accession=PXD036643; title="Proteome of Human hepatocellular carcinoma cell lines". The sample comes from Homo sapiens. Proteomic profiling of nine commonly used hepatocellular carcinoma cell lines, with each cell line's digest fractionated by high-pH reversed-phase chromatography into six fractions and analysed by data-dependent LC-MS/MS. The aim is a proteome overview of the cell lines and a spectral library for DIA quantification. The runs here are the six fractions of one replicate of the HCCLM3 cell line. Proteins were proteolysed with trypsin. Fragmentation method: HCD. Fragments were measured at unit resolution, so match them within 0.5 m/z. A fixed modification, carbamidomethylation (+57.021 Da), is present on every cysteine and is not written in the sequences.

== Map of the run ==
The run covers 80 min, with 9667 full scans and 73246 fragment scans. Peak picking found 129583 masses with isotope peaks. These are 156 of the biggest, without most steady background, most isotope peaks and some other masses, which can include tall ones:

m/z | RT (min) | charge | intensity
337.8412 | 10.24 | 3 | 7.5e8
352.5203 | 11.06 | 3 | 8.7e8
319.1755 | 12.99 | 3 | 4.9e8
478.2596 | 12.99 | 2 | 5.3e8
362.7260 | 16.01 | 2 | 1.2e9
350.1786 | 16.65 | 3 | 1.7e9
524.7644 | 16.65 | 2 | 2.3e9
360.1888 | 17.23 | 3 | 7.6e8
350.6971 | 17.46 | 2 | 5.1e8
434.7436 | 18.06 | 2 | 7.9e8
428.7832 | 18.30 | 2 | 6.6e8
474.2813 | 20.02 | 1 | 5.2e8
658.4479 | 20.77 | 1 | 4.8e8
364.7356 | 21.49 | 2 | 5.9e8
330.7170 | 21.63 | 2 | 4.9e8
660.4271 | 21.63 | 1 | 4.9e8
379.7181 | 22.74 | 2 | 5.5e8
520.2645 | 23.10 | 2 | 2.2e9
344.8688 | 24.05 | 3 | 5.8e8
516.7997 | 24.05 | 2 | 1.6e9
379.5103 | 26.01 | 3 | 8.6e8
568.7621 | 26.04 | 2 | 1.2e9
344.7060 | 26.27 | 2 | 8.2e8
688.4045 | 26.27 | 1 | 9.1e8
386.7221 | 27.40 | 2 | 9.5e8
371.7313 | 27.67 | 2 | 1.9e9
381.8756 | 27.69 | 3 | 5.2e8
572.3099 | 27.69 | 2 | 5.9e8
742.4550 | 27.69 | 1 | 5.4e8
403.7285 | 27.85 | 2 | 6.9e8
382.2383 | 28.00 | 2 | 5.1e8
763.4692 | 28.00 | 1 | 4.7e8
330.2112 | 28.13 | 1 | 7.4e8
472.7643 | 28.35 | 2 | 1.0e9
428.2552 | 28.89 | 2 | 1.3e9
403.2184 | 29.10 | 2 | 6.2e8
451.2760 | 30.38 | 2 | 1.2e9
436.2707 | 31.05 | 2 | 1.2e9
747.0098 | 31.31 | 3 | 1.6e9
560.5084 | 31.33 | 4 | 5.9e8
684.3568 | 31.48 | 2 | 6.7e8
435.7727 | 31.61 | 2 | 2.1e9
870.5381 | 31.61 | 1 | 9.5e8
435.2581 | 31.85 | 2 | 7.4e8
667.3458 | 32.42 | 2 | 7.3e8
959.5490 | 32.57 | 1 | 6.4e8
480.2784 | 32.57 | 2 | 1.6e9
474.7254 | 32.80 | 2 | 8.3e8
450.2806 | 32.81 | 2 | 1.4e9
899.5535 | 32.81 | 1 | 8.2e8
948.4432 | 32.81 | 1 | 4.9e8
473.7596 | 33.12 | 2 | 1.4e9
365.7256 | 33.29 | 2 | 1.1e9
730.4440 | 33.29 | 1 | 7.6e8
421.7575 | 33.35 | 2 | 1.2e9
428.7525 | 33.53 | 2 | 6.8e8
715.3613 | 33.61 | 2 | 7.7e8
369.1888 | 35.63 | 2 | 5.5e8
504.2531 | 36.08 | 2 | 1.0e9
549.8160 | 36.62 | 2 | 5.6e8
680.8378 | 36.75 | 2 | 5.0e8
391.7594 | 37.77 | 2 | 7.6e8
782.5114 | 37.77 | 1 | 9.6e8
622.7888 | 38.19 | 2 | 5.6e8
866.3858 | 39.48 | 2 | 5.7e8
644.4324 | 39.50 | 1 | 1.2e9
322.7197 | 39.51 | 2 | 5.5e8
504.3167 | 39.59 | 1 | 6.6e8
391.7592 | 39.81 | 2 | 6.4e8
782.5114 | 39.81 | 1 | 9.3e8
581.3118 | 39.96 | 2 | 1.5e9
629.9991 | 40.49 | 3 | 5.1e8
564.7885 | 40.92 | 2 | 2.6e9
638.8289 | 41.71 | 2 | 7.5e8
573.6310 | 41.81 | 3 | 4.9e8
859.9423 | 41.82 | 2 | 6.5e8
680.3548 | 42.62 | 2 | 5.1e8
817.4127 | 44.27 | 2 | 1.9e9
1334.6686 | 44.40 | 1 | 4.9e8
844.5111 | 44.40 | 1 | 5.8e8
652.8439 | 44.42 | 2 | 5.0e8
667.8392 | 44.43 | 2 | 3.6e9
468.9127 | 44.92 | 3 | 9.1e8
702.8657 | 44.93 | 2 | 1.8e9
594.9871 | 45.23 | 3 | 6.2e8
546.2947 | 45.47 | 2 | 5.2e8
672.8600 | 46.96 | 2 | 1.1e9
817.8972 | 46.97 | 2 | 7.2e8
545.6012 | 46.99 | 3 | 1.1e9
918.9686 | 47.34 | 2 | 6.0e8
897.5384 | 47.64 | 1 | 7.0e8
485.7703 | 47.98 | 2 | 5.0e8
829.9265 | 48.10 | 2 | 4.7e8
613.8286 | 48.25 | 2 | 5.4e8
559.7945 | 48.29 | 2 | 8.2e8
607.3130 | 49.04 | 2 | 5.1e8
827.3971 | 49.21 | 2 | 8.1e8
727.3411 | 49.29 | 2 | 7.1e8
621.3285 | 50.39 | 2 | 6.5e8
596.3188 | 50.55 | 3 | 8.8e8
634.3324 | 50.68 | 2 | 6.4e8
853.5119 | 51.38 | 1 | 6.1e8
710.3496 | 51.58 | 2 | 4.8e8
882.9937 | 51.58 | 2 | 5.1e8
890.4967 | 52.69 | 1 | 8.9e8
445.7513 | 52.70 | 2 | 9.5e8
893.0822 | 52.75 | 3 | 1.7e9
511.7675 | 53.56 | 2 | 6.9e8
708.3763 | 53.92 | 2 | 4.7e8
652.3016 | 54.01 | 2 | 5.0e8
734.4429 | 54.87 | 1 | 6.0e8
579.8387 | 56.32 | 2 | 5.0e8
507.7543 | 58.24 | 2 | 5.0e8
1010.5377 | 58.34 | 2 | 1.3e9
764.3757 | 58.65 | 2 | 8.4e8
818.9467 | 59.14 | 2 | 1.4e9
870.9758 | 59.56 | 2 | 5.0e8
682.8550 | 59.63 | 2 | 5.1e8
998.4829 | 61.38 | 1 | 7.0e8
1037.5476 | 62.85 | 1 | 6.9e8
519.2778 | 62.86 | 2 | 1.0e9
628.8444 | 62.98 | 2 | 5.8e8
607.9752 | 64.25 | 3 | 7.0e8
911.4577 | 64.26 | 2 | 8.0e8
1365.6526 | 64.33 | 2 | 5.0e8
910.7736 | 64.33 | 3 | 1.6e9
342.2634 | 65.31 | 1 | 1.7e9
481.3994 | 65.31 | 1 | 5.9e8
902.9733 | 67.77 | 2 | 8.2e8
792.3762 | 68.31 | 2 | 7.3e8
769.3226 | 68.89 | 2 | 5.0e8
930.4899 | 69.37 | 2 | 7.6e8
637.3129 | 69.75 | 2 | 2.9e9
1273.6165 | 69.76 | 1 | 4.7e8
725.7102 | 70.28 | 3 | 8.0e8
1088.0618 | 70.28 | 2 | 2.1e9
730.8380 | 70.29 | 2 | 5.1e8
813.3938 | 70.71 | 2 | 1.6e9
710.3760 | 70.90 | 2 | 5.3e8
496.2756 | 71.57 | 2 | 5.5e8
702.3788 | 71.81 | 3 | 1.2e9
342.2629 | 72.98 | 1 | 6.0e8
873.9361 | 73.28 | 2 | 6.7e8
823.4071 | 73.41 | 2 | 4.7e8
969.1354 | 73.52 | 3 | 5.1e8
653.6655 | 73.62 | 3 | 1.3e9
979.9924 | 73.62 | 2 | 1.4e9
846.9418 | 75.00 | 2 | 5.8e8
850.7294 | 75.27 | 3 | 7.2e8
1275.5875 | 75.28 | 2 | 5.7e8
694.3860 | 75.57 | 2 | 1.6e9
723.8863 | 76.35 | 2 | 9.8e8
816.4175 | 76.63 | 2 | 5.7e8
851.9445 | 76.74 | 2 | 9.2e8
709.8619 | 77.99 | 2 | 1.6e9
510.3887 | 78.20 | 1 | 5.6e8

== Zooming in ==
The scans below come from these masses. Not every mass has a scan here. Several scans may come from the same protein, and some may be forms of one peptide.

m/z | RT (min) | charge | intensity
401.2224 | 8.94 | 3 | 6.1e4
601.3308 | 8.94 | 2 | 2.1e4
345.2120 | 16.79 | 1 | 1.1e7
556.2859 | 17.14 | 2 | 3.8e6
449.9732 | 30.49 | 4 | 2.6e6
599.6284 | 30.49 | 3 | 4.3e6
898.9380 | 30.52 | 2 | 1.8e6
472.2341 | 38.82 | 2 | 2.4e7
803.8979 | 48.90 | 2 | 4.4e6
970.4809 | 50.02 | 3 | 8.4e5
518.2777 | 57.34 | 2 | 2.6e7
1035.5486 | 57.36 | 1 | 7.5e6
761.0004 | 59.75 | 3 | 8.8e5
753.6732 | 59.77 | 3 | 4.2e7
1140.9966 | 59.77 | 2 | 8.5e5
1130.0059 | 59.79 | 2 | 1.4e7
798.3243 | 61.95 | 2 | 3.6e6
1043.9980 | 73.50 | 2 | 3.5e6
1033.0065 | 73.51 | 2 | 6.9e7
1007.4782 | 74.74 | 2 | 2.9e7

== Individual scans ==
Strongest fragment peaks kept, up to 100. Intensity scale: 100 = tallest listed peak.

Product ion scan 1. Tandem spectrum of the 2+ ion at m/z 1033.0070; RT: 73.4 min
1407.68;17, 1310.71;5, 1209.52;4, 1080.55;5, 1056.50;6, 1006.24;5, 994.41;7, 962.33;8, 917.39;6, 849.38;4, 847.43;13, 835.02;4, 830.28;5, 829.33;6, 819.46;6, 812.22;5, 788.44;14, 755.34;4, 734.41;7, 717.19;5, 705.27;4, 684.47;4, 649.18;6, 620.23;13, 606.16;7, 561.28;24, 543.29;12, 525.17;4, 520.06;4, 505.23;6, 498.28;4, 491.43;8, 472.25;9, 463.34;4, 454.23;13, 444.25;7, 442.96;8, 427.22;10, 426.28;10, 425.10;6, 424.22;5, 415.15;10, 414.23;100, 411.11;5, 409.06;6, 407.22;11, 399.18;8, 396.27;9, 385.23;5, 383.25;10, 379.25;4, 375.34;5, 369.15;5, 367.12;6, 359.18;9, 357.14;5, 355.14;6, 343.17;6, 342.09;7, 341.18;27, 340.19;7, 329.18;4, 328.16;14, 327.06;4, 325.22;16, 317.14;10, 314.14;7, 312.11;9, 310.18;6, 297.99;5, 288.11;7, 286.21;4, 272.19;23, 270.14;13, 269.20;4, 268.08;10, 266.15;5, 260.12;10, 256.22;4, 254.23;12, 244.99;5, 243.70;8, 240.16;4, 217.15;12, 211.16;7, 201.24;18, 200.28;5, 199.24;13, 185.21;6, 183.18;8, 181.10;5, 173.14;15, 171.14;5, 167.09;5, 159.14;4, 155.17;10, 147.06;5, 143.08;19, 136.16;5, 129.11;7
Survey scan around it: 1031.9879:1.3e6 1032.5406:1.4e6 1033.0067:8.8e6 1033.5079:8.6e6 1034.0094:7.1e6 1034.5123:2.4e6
Peak labels:
m/z 414.23: y4
m/z 341.18: b4-H2O
m/z 561.28: y5
m/z 272.19: b3
m/z 143.08: b2
m/z 1407.68: y12
m/z 788.44: y7
m/z 454.23: b5-H2O
m/z 543.29: b6
m/z 254.23: b3-H2O
m/z 260.12: y2
m/z 317.14: y3
m/z 415.15: y4+i
m/z 359.18: b4
m/z 396.27: y4-H2O
m/z 472.25: b5
m/z 129.11: y1-H2O
m/z 444.25: a5
m/z 917.39: y8
m/z 1080.55: y9
m/z 1310.71: y11
m/z 136.16: immonium Y
m/z 147.06: y1
m/z 525.17: b6-H2O
m/z 1209.52: y10
m/z 755.34: b8
Assignment: AAESLADPTEYENLFPGLK
How sure: firm, 99%
From: Coatomer subunit beta' (COPB2, P35606)

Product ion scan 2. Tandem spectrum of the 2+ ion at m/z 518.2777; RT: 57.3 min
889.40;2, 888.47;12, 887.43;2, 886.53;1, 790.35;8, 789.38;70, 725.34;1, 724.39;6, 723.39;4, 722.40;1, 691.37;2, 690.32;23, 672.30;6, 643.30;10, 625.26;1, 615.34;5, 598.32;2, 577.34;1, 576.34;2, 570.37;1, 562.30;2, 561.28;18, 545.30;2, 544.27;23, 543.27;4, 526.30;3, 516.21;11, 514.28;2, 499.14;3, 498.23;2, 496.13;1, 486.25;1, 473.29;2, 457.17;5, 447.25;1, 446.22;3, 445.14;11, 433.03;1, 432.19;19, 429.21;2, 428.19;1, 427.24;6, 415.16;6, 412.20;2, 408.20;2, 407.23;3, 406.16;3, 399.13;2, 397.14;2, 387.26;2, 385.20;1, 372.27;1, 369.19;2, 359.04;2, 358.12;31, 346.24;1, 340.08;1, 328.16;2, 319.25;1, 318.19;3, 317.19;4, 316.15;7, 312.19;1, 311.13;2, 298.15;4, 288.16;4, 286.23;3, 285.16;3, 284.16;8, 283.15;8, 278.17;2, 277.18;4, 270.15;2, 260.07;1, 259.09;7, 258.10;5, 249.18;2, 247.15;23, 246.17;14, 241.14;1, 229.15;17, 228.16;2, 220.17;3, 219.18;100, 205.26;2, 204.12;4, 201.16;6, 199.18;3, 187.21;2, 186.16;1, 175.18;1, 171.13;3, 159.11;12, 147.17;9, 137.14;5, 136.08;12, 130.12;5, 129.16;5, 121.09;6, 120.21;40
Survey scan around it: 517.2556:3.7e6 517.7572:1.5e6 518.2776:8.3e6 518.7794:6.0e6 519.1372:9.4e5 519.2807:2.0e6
Peak labels:
m/z 219.18: a2
m/z 789.38: y6
m/z 247.15: b2
m/z 544.27: y4-NH3
m/z 690.32: y5
m/z 432.19: y3
m/z 561.28: y4
m/z 229.15: b2-H2O or y2-NH3
m/z 246.17: y2
m/z 159.11: immonium W
m/z 888.47: y7
m/z 147.17: y1
m/z 415.16: y3-NH3
m/z 672.30: y5-H2O
m/z 129.16: y1-H2O
m/z 457.17: b4-H2O
m/z 543.27: y4-H2O
m/z 228.16: y2-H2O
m/z 691.37: y5+i
m/z 545.30: y4-NH3+i
m/z 562.30: y4+i
m/z 433.03: y3+i
Assignment: FVVEEWVK
How sure: firm, 99%
From: Coatomer subunit beta' (COPB2, P35606)

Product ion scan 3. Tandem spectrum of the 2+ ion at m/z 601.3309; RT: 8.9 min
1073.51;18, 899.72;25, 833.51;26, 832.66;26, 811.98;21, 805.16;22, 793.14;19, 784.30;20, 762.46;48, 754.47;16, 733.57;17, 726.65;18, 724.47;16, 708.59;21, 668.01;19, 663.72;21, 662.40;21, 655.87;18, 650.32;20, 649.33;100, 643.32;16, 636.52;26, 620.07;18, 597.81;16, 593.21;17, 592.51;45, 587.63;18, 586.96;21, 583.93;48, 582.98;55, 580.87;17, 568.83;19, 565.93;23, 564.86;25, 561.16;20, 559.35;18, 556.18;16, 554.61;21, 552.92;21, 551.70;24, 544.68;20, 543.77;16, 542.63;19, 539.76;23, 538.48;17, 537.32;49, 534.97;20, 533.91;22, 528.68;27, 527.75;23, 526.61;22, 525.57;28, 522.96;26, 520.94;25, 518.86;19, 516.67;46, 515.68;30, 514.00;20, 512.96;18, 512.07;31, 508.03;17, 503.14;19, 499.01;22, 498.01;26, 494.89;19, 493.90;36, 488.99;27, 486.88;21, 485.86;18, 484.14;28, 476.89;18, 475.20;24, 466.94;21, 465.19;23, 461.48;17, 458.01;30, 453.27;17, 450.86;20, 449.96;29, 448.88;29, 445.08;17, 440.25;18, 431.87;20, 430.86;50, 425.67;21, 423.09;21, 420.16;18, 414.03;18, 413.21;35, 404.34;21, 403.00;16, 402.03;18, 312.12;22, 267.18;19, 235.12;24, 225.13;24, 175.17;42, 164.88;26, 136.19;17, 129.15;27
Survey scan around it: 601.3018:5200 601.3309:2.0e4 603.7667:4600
Peak labels:
m/z 649.33: y5
m/z 537.32: y9²⁺
m/z 762.46: y6
m/z 592.51: p-H2O²⁺
m/z 175.17: y1
m/z 493.90: y8²⁺
m/z 413.21: y3
m/z 312.12: y2
m/z 423.09: b4-NH3
m/z 650.32: y5+i
m/z 440.25: b4
m/z 1073.51: y9
Assignment: KSSHLHVTHR
How sure: firm, 99%
From: DENN domain-containing protein 3 (DENND3, A2RUS2)

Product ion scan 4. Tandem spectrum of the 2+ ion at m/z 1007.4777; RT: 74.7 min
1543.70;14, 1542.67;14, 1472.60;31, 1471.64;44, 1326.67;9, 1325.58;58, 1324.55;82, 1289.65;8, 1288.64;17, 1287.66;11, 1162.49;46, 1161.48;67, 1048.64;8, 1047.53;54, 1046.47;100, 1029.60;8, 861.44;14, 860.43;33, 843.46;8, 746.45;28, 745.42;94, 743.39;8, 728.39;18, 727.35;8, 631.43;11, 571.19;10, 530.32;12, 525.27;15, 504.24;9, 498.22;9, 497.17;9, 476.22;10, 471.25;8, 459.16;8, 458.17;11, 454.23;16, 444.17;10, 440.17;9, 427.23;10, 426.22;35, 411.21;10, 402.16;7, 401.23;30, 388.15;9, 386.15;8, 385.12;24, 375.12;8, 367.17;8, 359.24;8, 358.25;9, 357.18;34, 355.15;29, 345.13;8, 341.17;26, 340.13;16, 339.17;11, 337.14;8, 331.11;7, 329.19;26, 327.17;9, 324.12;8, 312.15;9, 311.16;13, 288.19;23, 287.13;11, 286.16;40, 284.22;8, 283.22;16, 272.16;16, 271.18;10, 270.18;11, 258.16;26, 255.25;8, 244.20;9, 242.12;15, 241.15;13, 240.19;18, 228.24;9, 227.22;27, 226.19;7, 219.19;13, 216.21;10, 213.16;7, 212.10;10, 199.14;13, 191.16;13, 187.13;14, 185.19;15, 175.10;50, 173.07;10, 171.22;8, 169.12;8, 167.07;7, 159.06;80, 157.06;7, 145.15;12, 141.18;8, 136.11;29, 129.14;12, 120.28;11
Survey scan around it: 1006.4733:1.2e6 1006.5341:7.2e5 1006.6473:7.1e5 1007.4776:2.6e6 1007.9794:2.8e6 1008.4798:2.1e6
Peak labels:
m/z 1046.47: y8
m/z 745.42: y6
m/z 1324.55: y10
m/z 1161.48: y9
m/z 1325.58: y10+i
m/z 1047.53: y8+i
m/z 175.10: y1
m/z 1162.49: y9+i
m/z 1471.64: y11
m/z 860.43: y7
m/z 1472.60: y11+i
m/z 401.23: y3
m/z 136.11: immonium Y
m/z 746.45: y6+i
m/z 341.17: b4-H2O
m/z 288.19: y2
m/z 728.39: y6-NH3
m/z 454.23: b5-H2O
m/z 525.27: b6-H2O
m/z 1543.70: y12+i
m/z 187.13: b2
m/z 861.44: y7+i
m/z 1542.67: y12
m/z 530.32: y4
m/z 270.18: y2-H2O
m/z 631.43: y5
m/z 444.17: a5
m/z 843.46: y7-NH3
m/z 1029.60: y8-NH3
m/z 169.12: b2-H2O
m/z 157.06: y1-H2O
m/z 331.11: a4
m/z 402.16: y3+i
Assignment: SVN(deam)GLAFYDWDNTELIR
How sure: fair, 70%
From: Coatomer subunit beta' (COPB2, P35606), if the peptide is right

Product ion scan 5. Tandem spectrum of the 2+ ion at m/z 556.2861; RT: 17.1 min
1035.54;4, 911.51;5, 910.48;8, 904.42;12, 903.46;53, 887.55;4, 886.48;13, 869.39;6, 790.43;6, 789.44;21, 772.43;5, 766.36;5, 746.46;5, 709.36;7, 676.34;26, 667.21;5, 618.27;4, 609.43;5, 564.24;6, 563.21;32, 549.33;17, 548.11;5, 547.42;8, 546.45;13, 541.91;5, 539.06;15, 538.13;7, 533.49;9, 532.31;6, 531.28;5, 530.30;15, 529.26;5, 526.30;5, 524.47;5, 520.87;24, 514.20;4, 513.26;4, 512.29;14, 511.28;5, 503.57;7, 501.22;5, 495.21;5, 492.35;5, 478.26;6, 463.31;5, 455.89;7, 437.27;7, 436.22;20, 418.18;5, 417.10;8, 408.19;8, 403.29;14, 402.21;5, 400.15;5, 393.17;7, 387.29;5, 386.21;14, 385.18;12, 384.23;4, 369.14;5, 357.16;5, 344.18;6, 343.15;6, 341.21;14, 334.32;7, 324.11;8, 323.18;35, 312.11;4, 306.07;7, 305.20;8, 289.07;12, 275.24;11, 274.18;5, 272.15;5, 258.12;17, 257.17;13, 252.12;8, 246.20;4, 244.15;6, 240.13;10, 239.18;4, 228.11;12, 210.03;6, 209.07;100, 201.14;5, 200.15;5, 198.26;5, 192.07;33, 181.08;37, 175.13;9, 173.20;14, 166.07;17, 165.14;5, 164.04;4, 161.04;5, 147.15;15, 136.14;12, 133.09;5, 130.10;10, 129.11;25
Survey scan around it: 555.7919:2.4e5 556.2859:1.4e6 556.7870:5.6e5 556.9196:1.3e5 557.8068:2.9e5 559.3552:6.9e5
Peak labels:
m/z 209.07: b2
m/z 903.46: y7
m/z 181.08: a2
m/z 323.18: b3
m/z 563.21: y4
m/z 676.34: y5
m/z 129.11: y1-H2O
m/z 520.87: y8²⁺
m/z 789.44: y6
m/z 436.22: b4
m/z 258.12: y2-NH3
m/z 549.33: b5
m/z 147.15: y1
m/z 403.29: y3
m/z 386.21: y3-NH3
m/z 257.17: y2-H2O
m/z 886.48: y7-NH3
m/z 385.18: y3-H2O
m/z 904.42: y7+i
m/z 275.24: y2
m/z 305.20: b3-H2O
m/z 437.27: b4+i
m/z 709.36: b6
m/z 790.43: y6+i
m/z 564.24: y4+i
m/z 532.31: b5-NH3
m/z 772.43: y6-NH3
m/z 387.29: y3-NH3+i
m/z 887.55: y7-NH3+i
Assignment: AHNLLCQQK
How sure: firm, 99%
From: 7-methylguanosine phosphate-specific 5'-nucleotidase (NT5C3B, Q969T7)

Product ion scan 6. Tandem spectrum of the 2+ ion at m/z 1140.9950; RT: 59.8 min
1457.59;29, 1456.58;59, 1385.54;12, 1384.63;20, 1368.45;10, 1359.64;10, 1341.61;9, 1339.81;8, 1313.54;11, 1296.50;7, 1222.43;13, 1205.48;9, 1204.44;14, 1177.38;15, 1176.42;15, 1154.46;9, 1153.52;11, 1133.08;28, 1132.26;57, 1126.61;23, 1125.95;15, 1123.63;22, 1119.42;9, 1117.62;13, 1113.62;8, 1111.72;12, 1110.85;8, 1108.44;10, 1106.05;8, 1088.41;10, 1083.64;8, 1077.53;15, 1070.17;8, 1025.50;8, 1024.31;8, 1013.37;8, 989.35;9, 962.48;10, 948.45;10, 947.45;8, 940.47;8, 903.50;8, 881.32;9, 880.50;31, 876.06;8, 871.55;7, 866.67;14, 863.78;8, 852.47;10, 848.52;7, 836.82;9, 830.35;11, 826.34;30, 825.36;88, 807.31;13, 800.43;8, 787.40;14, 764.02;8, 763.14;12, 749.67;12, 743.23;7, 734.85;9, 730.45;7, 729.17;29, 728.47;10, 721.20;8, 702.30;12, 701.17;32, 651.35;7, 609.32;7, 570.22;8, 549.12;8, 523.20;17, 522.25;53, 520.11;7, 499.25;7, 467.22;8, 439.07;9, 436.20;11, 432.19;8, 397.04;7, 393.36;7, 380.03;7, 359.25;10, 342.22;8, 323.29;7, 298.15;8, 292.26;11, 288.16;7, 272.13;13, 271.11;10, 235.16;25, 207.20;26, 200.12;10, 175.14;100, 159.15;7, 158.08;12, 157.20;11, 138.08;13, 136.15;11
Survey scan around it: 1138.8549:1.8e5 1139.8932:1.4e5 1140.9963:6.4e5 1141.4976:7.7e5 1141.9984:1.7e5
Peak labels:
m/z 175.14: y1
m/z 825.36: y7
m/z 1456.58: b13
m/z 1132.26: p-H2O²⁺
m/z 522.25: y4
m/z 701.17: a7
m/z 880.50: b16²⁺
m/z 826.34: y7+i
m/z 729.17: b7
m/z 1457.59: b13+i
m/z 207.20: a2
m/z 235.16: b2
m/z 523.20: y4+i
m/z 1077.53: y9
m/z 1204.44: b11
m/z 158.08: y1-NH3
m/z 292.26: b3
m/z 136.15: immonium Y
m/z 852.47: y14²⁺
m/z 271.11: y2-NH3
m/z 359.25: y3
m/z 1341.61: b12
m/z 1205.48: b11+i
m/z 342.22: y3-NH3
m/z 876.06: b8
m/z 940.47: y8
m/z 432.19: b5-H2O
m/z 721.20: y6-NH3
m/z 947.45: b9
m/z 288.16: y2
m/z 651.35: y5
Assignment: SFGSAQEFAWAHDSSEYAIR with a sodium ion in place of a proton (+21.982 Da) (unlocalised)
How sure: good, 90%
From: Coatomer subunit beta' (COPB2, P35606)

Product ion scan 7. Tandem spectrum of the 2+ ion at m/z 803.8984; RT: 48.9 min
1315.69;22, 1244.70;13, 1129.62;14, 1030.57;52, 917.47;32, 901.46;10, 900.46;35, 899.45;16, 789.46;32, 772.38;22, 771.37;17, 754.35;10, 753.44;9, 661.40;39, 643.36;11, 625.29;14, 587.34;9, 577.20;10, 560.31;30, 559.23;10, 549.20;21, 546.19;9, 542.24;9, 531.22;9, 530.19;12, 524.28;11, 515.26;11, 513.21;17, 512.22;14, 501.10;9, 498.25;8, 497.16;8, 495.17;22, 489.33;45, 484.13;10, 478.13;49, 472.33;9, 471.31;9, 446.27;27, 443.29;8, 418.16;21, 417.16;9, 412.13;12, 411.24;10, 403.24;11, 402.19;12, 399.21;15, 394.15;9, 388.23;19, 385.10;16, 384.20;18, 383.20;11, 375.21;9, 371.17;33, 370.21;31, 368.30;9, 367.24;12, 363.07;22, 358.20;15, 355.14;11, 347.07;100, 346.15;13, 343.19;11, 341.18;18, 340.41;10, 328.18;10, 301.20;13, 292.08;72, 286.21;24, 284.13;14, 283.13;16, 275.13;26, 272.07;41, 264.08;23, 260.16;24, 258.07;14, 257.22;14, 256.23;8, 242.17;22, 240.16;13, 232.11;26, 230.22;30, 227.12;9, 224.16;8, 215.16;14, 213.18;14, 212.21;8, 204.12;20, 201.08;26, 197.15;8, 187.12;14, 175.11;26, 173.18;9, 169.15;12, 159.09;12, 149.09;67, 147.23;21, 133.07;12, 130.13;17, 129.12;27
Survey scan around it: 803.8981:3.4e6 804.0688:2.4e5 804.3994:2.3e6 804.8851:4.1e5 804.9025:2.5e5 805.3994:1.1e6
Peak labels:
m/z 292.08: b2
m/z 1030.57: y9
m/z 478.13: b4
m/z 489.33: y4
m/z 661.40: y6
m/z 900.46: y8-NH3
m/z 371.17: y3-NH3
m/z 789.46: y7
m/z 917.47: y8
m/z 370.21: y3-H2O
m/z 560.31: y5
m/z 129.12: y1-H2O
m/z 260.16: y2
m/z 264.08: a2
m/z 772.38: y7-NH3
m/z 363.07: b3
m/z 242.17: y2-H2O
m/z 1315.69: y12
m/z 147.23: y1
m/z 549.20: a5
m/z 388.23: y3
m/z 899.45: y8-H2O
m/z 1129.62: y10
m/z 1244.70: y11
m/z 643.36: y6-H2O
m/z 901.46: y8-NH3+i
m/z 577.20: b5
m/z 559.23: b5-H2O
m/z 471.31: y4-H2O
Assignment: MCADVLQQTATQIK
How sure: firm, 99%
From: Mediator of RNA polymerase II transcription subunit 24 (MED24, O75448)

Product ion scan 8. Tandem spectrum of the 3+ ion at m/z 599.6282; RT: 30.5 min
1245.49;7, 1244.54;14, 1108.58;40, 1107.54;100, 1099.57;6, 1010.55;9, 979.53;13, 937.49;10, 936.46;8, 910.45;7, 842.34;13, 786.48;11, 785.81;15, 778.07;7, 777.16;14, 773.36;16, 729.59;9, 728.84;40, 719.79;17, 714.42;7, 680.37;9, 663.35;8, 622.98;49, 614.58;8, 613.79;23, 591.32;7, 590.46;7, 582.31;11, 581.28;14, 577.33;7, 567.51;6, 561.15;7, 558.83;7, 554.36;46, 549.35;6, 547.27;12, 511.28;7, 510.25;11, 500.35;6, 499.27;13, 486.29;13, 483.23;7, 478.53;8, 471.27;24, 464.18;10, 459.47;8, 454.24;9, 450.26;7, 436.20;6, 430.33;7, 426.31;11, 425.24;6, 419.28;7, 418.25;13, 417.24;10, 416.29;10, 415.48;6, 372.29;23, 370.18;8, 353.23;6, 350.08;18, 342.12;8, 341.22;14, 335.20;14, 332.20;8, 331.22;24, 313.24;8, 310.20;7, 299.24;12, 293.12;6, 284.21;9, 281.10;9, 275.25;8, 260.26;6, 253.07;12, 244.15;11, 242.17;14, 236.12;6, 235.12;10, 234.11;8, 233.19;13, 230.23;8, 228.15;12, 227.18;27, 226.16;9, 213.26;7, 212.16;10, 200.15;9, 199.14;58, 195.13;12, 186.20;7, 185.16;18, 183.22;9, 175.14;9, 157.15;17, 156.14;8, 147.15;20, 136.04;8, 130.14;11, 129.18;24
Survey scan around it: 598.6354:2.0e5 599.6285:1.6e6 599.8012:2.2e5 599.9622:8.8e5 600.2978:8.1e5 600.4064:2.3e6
Peak labels:
m/z 1107.54: y9
m/z 199.14: a2
m/z 622.98: y10²⁺
m/z 554.36: y9²⁺
m/z 1108.58: y9+i
m/z 728.84: y12²⁺
m/z 227.18: b2
m/z 147.15: y1
m/z 785.81: y13²⁺
m/z 1244.54: y10
m/z 341.22: b3
m/z 335.20: y3
m/z 842.34: y14²⁺
m/z 547.27: y5
m/z 1010.55: y8
m/z 680.37: y11²⁺
m/z 370.18: y9³⁺
m/z 313.24: a3
m/z 1245.49: y10+i
m/z 450.26: y4
Assignment: ILNPDHPCFRPDSTK
How sure: firm, 99%
From: Mediator of RNA polymerase II transcription subunit 24 (MED24, O75448)

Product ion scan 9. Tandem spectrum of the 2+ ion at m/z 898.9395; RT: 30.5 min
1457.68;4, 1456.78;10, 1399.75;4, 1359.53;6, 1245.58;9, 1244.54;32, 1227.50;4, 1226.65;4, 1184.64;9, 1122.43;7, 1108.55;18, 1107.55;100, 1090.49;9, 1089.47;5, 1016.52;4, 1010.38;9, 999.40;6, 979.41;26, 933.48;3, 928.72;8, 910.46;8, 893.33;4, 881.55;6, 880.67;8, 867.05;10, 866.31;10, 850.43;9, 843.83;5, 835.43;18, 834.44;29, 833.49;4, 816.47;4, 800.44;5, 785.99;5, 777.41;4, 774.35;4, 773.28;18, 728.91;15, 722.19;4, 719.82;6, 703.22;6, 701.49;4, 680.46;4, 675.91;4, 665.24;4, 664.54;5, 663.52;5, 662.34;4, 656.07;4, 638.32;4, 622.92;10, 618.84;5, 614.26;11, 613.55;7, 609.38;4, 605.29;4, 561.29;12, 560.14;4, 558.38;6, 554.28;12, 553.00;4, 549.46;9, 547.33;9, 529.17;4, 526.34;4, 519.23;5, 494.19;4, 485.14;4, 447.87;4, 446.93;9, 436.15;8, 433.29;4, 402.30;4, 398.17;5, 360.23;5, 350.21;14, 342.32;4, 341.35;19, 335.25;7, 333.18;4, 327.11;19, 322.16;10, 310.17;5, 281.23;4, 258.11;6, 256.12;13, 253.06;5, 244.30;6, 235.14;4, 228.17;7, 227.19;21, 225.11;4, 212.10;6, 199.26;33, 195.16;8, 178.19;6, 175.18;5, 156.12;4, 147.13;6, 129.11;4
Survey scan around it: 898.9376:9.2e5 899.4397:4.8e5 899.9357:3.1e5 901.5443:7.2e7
Same neutral mass as scan 8, in a different charge state and at about the same time. Recurring here: scan 8's y8, y9, y9²⁺, y10, y10²⁺, y11²⁺, y12²⁺ and y13²⁺.
Peak labels:
m/z 1107.55: y9
m/z 199.26: a2
m/z 1244.54: y10
m/z 227.19: b2
m/z 341.35: b3
m/z 1108.55: y9+i
m/z 728.91: y12²⁺
m/z 554.28: y9²⁺
m/z 1456.78: y12
m/z 622.92: y10²⁺
m/z 850.43: y7
m/z 547.33: y5
m/z 1090.49: y9-NH3
m/z 1010.38: y8
m/z 1245.58: y10+i
m/z 335.25: y3
m/z 147.13: y1
m/z 1359.53: y11
m/z 785.99: y13²⁺
m/z 1089.47: y9-H2O
m/z 1226.65: y10-H2O
m/z 129.11: y1-H2O
m/z 433.29: y4-NH3
m/z 680.46: y11²⁺
m/z 1457.68: y12+i
m/z 662.34: a6
Assignment: ILNPDHPCFRPDSTK
How sure: firm, 99%
From: Mediator of RNA polymerase II transcription subunit 24 (MED24, O75448)

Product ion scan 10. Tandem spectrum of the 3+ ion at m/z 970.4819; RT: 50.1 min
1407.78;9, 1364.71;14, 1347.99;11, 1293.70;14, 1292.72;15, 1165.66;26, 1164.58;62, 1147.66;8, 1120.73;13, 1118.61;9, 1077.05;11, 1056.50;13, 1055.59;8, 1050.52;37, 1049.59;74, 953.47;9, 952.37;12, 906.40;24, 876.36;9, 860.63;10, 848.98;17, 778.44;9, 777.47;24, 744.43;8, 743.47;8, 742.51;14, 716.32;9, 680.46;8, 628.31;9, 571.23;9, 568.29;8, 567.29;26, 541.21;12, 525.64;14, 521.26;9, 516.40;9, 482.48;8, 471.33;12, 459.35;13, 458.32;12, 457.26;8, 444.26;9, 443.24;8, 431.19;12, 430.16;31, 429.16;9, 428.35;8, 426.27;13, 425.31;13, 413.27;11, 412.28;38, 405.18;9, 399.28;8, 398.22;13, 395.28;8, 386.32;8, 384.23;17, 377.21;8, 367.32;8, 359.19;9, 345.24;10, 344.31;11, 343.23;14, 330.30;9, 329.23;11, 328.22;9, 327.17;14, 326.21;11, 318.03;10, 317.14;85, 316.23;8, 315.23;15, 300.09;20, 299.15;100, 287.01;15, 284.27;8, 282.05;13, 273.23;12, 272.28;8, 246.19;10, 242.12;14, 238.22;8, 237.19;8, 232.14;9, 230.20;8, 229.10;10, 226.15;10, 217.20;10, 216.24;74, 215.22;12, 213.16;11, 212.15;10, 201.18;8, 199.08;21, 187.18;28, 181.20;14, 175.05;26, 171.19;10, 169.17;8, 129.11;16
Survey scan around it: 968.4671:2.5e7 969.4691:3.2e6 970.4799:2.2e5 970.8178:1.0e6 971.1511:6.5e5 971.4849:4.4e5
Peak labels: -
Assignment: no reliable match

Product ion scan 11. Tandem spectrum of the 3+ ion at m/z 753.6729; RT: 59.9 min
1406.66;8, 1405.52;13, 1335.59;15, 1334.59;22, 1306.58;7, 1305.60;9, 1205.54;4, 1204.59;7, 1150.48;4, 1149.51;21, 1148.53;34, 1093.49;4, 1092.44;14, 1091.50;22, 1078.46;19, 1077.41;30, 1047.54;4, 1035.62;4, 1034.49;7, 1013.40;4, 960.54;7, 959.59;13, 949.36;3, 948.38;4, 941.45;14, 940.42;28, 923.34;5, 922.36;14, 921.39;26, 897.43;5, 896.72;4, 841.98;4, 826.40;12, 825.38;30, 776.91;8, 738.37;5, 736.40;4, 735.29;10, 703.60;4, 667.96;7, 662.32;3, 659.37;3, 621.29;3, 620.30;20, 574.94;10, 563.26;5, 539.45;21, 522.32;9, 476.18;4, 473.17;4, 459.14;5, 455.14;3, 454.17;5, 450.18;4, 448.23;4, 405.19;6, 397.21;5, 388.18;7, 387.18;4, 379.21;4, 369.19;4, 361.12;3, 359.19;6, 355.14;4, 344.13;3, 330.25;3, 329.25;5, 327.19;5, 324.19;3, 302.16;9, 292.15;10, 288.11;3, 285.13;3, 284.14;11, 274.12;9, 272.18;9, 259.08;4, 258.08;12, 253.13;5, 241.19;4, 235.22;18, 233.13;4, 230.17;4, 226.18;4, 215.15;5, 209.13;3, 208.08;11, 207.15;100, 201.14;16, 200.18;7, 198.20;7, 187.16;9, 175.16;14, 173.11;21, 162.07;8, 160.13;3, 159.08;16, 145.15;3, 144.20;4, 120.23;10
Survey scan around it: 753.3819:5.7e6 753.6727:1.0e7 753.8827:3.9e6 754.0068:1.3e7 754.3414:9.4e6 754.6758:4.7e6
Relative to scan 6, the neutral mass is about 21.98 Da lighter. The peaks in common include scan 6's b3, y1, y2, y3, y4, y7, y8 and y9.
Peak labels:
m/z 207.15: a2
m/z 1148.53: y10
m/z 1077.41: y9
m/z 825.38: y7
m/z 940.42: y8
m/z 1334.59: y11
m/z 539.45: y9²⁺
m/z 1149.51: y10+i
m/z 1078.46: y9+i
m/z 235.22: b2
m/z 159.08: immonium W
m/z 1335.59: y11+i
m/z 175.16: y1
m/z 941.45: y8+i
m/z 1405.52: y12
m/z 574.94: y10²⁺
m/z 292.15: b3
m/z 522.32: y4
m/z 274.12: b3-H2O
m/z 1406.66: y12+i
m/z 776.91: y13²⁺
m/z 667.96: y11²⁺
m/z 359.19: y3
m/z 738.37: y6
m/z 450.18: b5
m/z 379.21: b4
m/z 288.11: y2
m/z 361.12: b4-H2O
Assignment: SFGSAQEFAWAHDSSEYAIR
How sure: firm, 99%
From: Coatomer subunit beta' (COPB2, P35606)

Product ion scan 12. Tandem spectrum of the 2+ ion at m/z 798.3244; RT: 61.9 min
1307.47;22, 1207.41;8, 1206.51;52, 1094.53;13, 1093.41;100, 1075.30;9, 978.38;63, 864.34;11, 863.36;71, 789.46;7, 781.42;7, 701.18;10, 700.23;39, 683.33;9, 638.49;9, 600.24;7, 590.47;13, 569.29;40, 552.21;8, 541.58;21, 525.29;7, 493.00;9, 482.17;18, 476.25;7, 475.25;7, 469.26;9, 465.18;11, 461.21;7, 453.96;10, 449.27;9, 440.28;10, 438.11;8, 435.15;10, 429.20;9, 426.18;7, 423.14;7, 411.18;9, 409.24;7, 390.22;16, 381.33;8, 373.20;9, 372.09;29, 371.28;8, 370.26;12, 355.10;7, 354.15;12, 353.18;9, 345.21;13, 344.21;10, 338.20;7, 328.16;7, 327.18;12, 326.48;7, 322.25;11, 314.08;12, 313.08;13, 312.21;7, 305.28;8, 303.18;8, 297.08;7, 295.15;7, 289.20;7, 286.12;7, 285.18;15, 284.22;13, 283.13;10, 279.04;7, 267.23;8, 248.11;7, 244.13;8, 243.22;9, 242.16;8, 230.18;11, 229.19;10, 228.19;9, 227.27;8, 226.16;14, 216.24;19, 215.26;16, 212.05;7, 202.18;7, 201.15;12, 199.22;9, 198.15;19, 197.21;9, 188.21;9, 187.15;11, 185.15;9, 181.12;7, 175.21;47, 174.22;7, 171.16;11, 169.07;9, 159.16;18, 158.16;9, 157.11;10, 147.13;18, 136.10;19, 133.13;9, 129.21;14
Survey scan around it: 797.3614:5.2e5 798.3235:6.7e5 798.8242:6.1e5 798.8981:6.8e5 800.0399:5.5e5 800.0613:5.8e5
Peak labels:
m/z 1093.41: y8
m/z 863.36: y6
m/z 978.38: y7
m/z 1206.51: y9
m/z 175.21: y1 or b2
m/z 569.29: y4
m/z 700.23: y5
m/z 372.09: b4-H2O
m/z 1307.47: y10
m/z 136.10: immonium Y
m/z 482.17: y3
m/z 147.13: a2
m/z 390.22: b4
m/z 1094.53: y8+i
m/z 864.34: y6+i
m/z 465.18: y3-NH3
m/z 322.25: y2
m/z 701.18: y5+i
m/z 157.11: b2-H2O or y1-H2O
m/z 683.33: y5-NH3
m/z 552.21: y4-NH3
m/z 1207.41: y9+i
m/z 305.28: y2-NH3
m/z 789.46: p-H2O²⁺
m/z 475.25: a5
m/z 600.24: b6-H2O
m/z 289.20: b3
Assignment: SSNTLDDYMSCFR
How sure: firm, 99%
From: Dual specificity protein kinase TTK (TTK, P33981)

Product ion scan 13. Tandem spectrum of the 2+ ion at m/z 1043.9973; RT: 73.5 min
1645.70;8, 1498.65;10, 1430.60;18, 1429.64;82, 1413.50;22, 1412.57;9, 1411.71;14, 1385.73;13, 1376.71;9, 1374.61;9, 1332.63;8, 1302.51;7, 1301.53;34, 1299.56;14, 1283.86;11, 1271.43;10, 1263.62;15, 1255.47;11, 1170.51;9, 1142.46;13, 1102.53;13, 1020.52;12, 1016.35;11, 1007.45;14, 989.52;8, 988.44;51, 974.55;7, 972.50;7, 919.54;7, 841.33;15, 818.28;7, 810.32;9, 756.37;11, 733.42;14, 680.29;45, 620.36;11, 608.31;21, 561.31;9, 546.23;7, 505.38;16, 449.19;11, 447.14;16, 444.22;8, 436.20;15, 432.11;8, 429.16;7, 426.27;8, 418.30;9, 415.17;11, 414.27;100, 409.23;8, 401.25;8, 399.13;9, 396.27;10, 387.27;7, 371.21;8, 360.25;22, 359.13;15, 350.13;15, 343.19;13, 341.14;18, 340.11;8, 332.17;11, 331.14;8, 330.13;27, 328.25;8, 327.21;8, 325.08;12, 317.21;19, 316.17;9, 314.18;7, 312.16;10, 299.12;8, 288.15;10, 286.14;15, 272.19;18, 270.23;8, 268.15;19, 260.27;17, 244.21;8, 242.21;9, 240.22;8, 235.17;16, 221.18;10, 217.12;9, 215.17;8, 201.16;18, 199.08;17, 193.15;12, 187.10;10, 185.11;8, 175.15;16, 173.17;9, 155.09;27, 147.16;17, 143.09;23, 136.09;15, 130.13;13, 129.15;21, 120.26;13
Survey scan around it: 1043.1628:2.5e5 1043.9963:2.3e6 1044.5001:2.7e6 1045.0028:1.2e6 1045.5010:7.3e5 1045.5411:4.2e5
Compared with scan 1, this peptide measures about 21.98 Da heavier. The peaks in common include scan 1's b2, b3, b4, y1, y2, y3, y4 and y5. Moved by the same mass: that scan's y9 to 1102.53, y11 to 1332.63, y12 to 1429.64.
Peak labels:
m/z 414.27: y4
m/z 1429.64: y12
m/z 143.09: b2
m/z 1413.50: b13
m/z 129.15: y1-H2O
m/z 317.21: y3
m/z 341.14: b4-H2O
m/z 1430.60: y12+i
m/z 272.19: b3
m/z 260.27: y2
m/z 147.16: y1
m/z 359.13: b4
m/z 136.09: immonium Y
m/z 1299.56: b12
m/z 1411.71: y12-H2O
m/z 120.26: immonium F
m/z 1102.53: y9
m/z 415.17: y4+i
m/z 396.27: y4-H2O
m/z 242.21: y2-H2O
m/z 561.31: y5
m/z 1412.57: y12-H2O+i
m/z 444.22: a5
m/z 1332.63: y11
m/z 244.21: a3
m/z 1645.70: a15
m/z 299.12: y3-H2O
Assignment: AAESLADPTEYENLFPGLK plus a sodium ion in place of a proton (+21.982 Da), site not determined
How sure: good, 90%
From: Coatomer subunit beta' (COPB2, P35606)

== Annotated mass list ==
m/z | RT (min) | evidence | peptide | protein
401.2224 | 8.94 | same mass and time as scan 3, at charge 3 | KSSHLHVTHR | DENND3
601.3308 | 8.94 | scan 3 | KSSHLHVTHR | DENND3
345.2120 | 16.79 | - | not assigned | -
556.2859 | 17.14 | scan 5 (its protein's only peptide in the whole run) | AHNLLCQQK | NT5C3B (rests on one peptide)
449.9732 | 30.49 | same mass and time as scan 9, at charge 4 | ILNPDHPCFRPDSTK | MED24
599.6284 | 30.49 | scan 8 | ILNPDHPCFRPDSTK | MED24
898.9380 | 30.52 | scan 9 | ILNPDHPCFRPDSTK | MED24
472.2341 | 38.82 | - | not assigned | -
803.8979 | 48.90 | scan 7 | MCADVLQQTATQIK | MED24
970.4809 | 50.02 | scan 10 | not assigned | -
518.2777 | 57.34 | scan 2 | FVVEEWVK | COPB2
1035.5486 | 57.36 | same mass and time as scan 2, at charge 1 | FVVEEWVK | COPB2
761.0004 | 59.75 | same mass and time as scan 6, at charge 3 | SFGSAQEFAWAHDSSEYAIR plus a sodium ion in place of a proton (+21.982 Da), site not determined | COPB2
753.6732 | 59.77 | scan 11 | SFGSAQEFAWAHDSSEYAIR | COPB2
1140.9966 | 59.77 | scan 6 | SFGSAQEFAWAHDSSEYAIR with a sodium ion in place of a proton (+21.982 Da); the site is not settled | COPB2
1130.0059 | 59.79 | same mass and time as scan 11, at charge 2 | SFGSAQEFAWAHDSSEYAIR | COPB2
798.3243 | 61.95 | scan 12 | SSNTLDDYMSCFR | TTK
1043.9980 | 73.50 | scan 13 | AAESLADPTEYENLFPGLK with a sodium ion in place of a proton (+21.982 Da); the site is not settled | COPB2
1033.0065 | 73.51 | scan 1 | AAESLADPTEYENLFPGLK | COPB2
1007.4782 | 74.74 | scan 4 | SVN(deam)GLAFYDWDNTELIR (uncertain) | COPB2, if the peptide is right

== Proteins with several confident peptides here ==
- Scans 1, 2, 6, 11 and 13: 3 peptides of Coatomer subunit beta' (COPB2, P35606). These scans cover residues 387-406, 784-802 and 805-812 of its 906 residues. Scan 4 may belong here too.
- Scans 7, 8 and 9: 2 peptides of Mediator of RNA polymerase II transcription subunit 24 (MED24, O75448). These scans cover residues 539-553 and 673-686 of its 989 residues.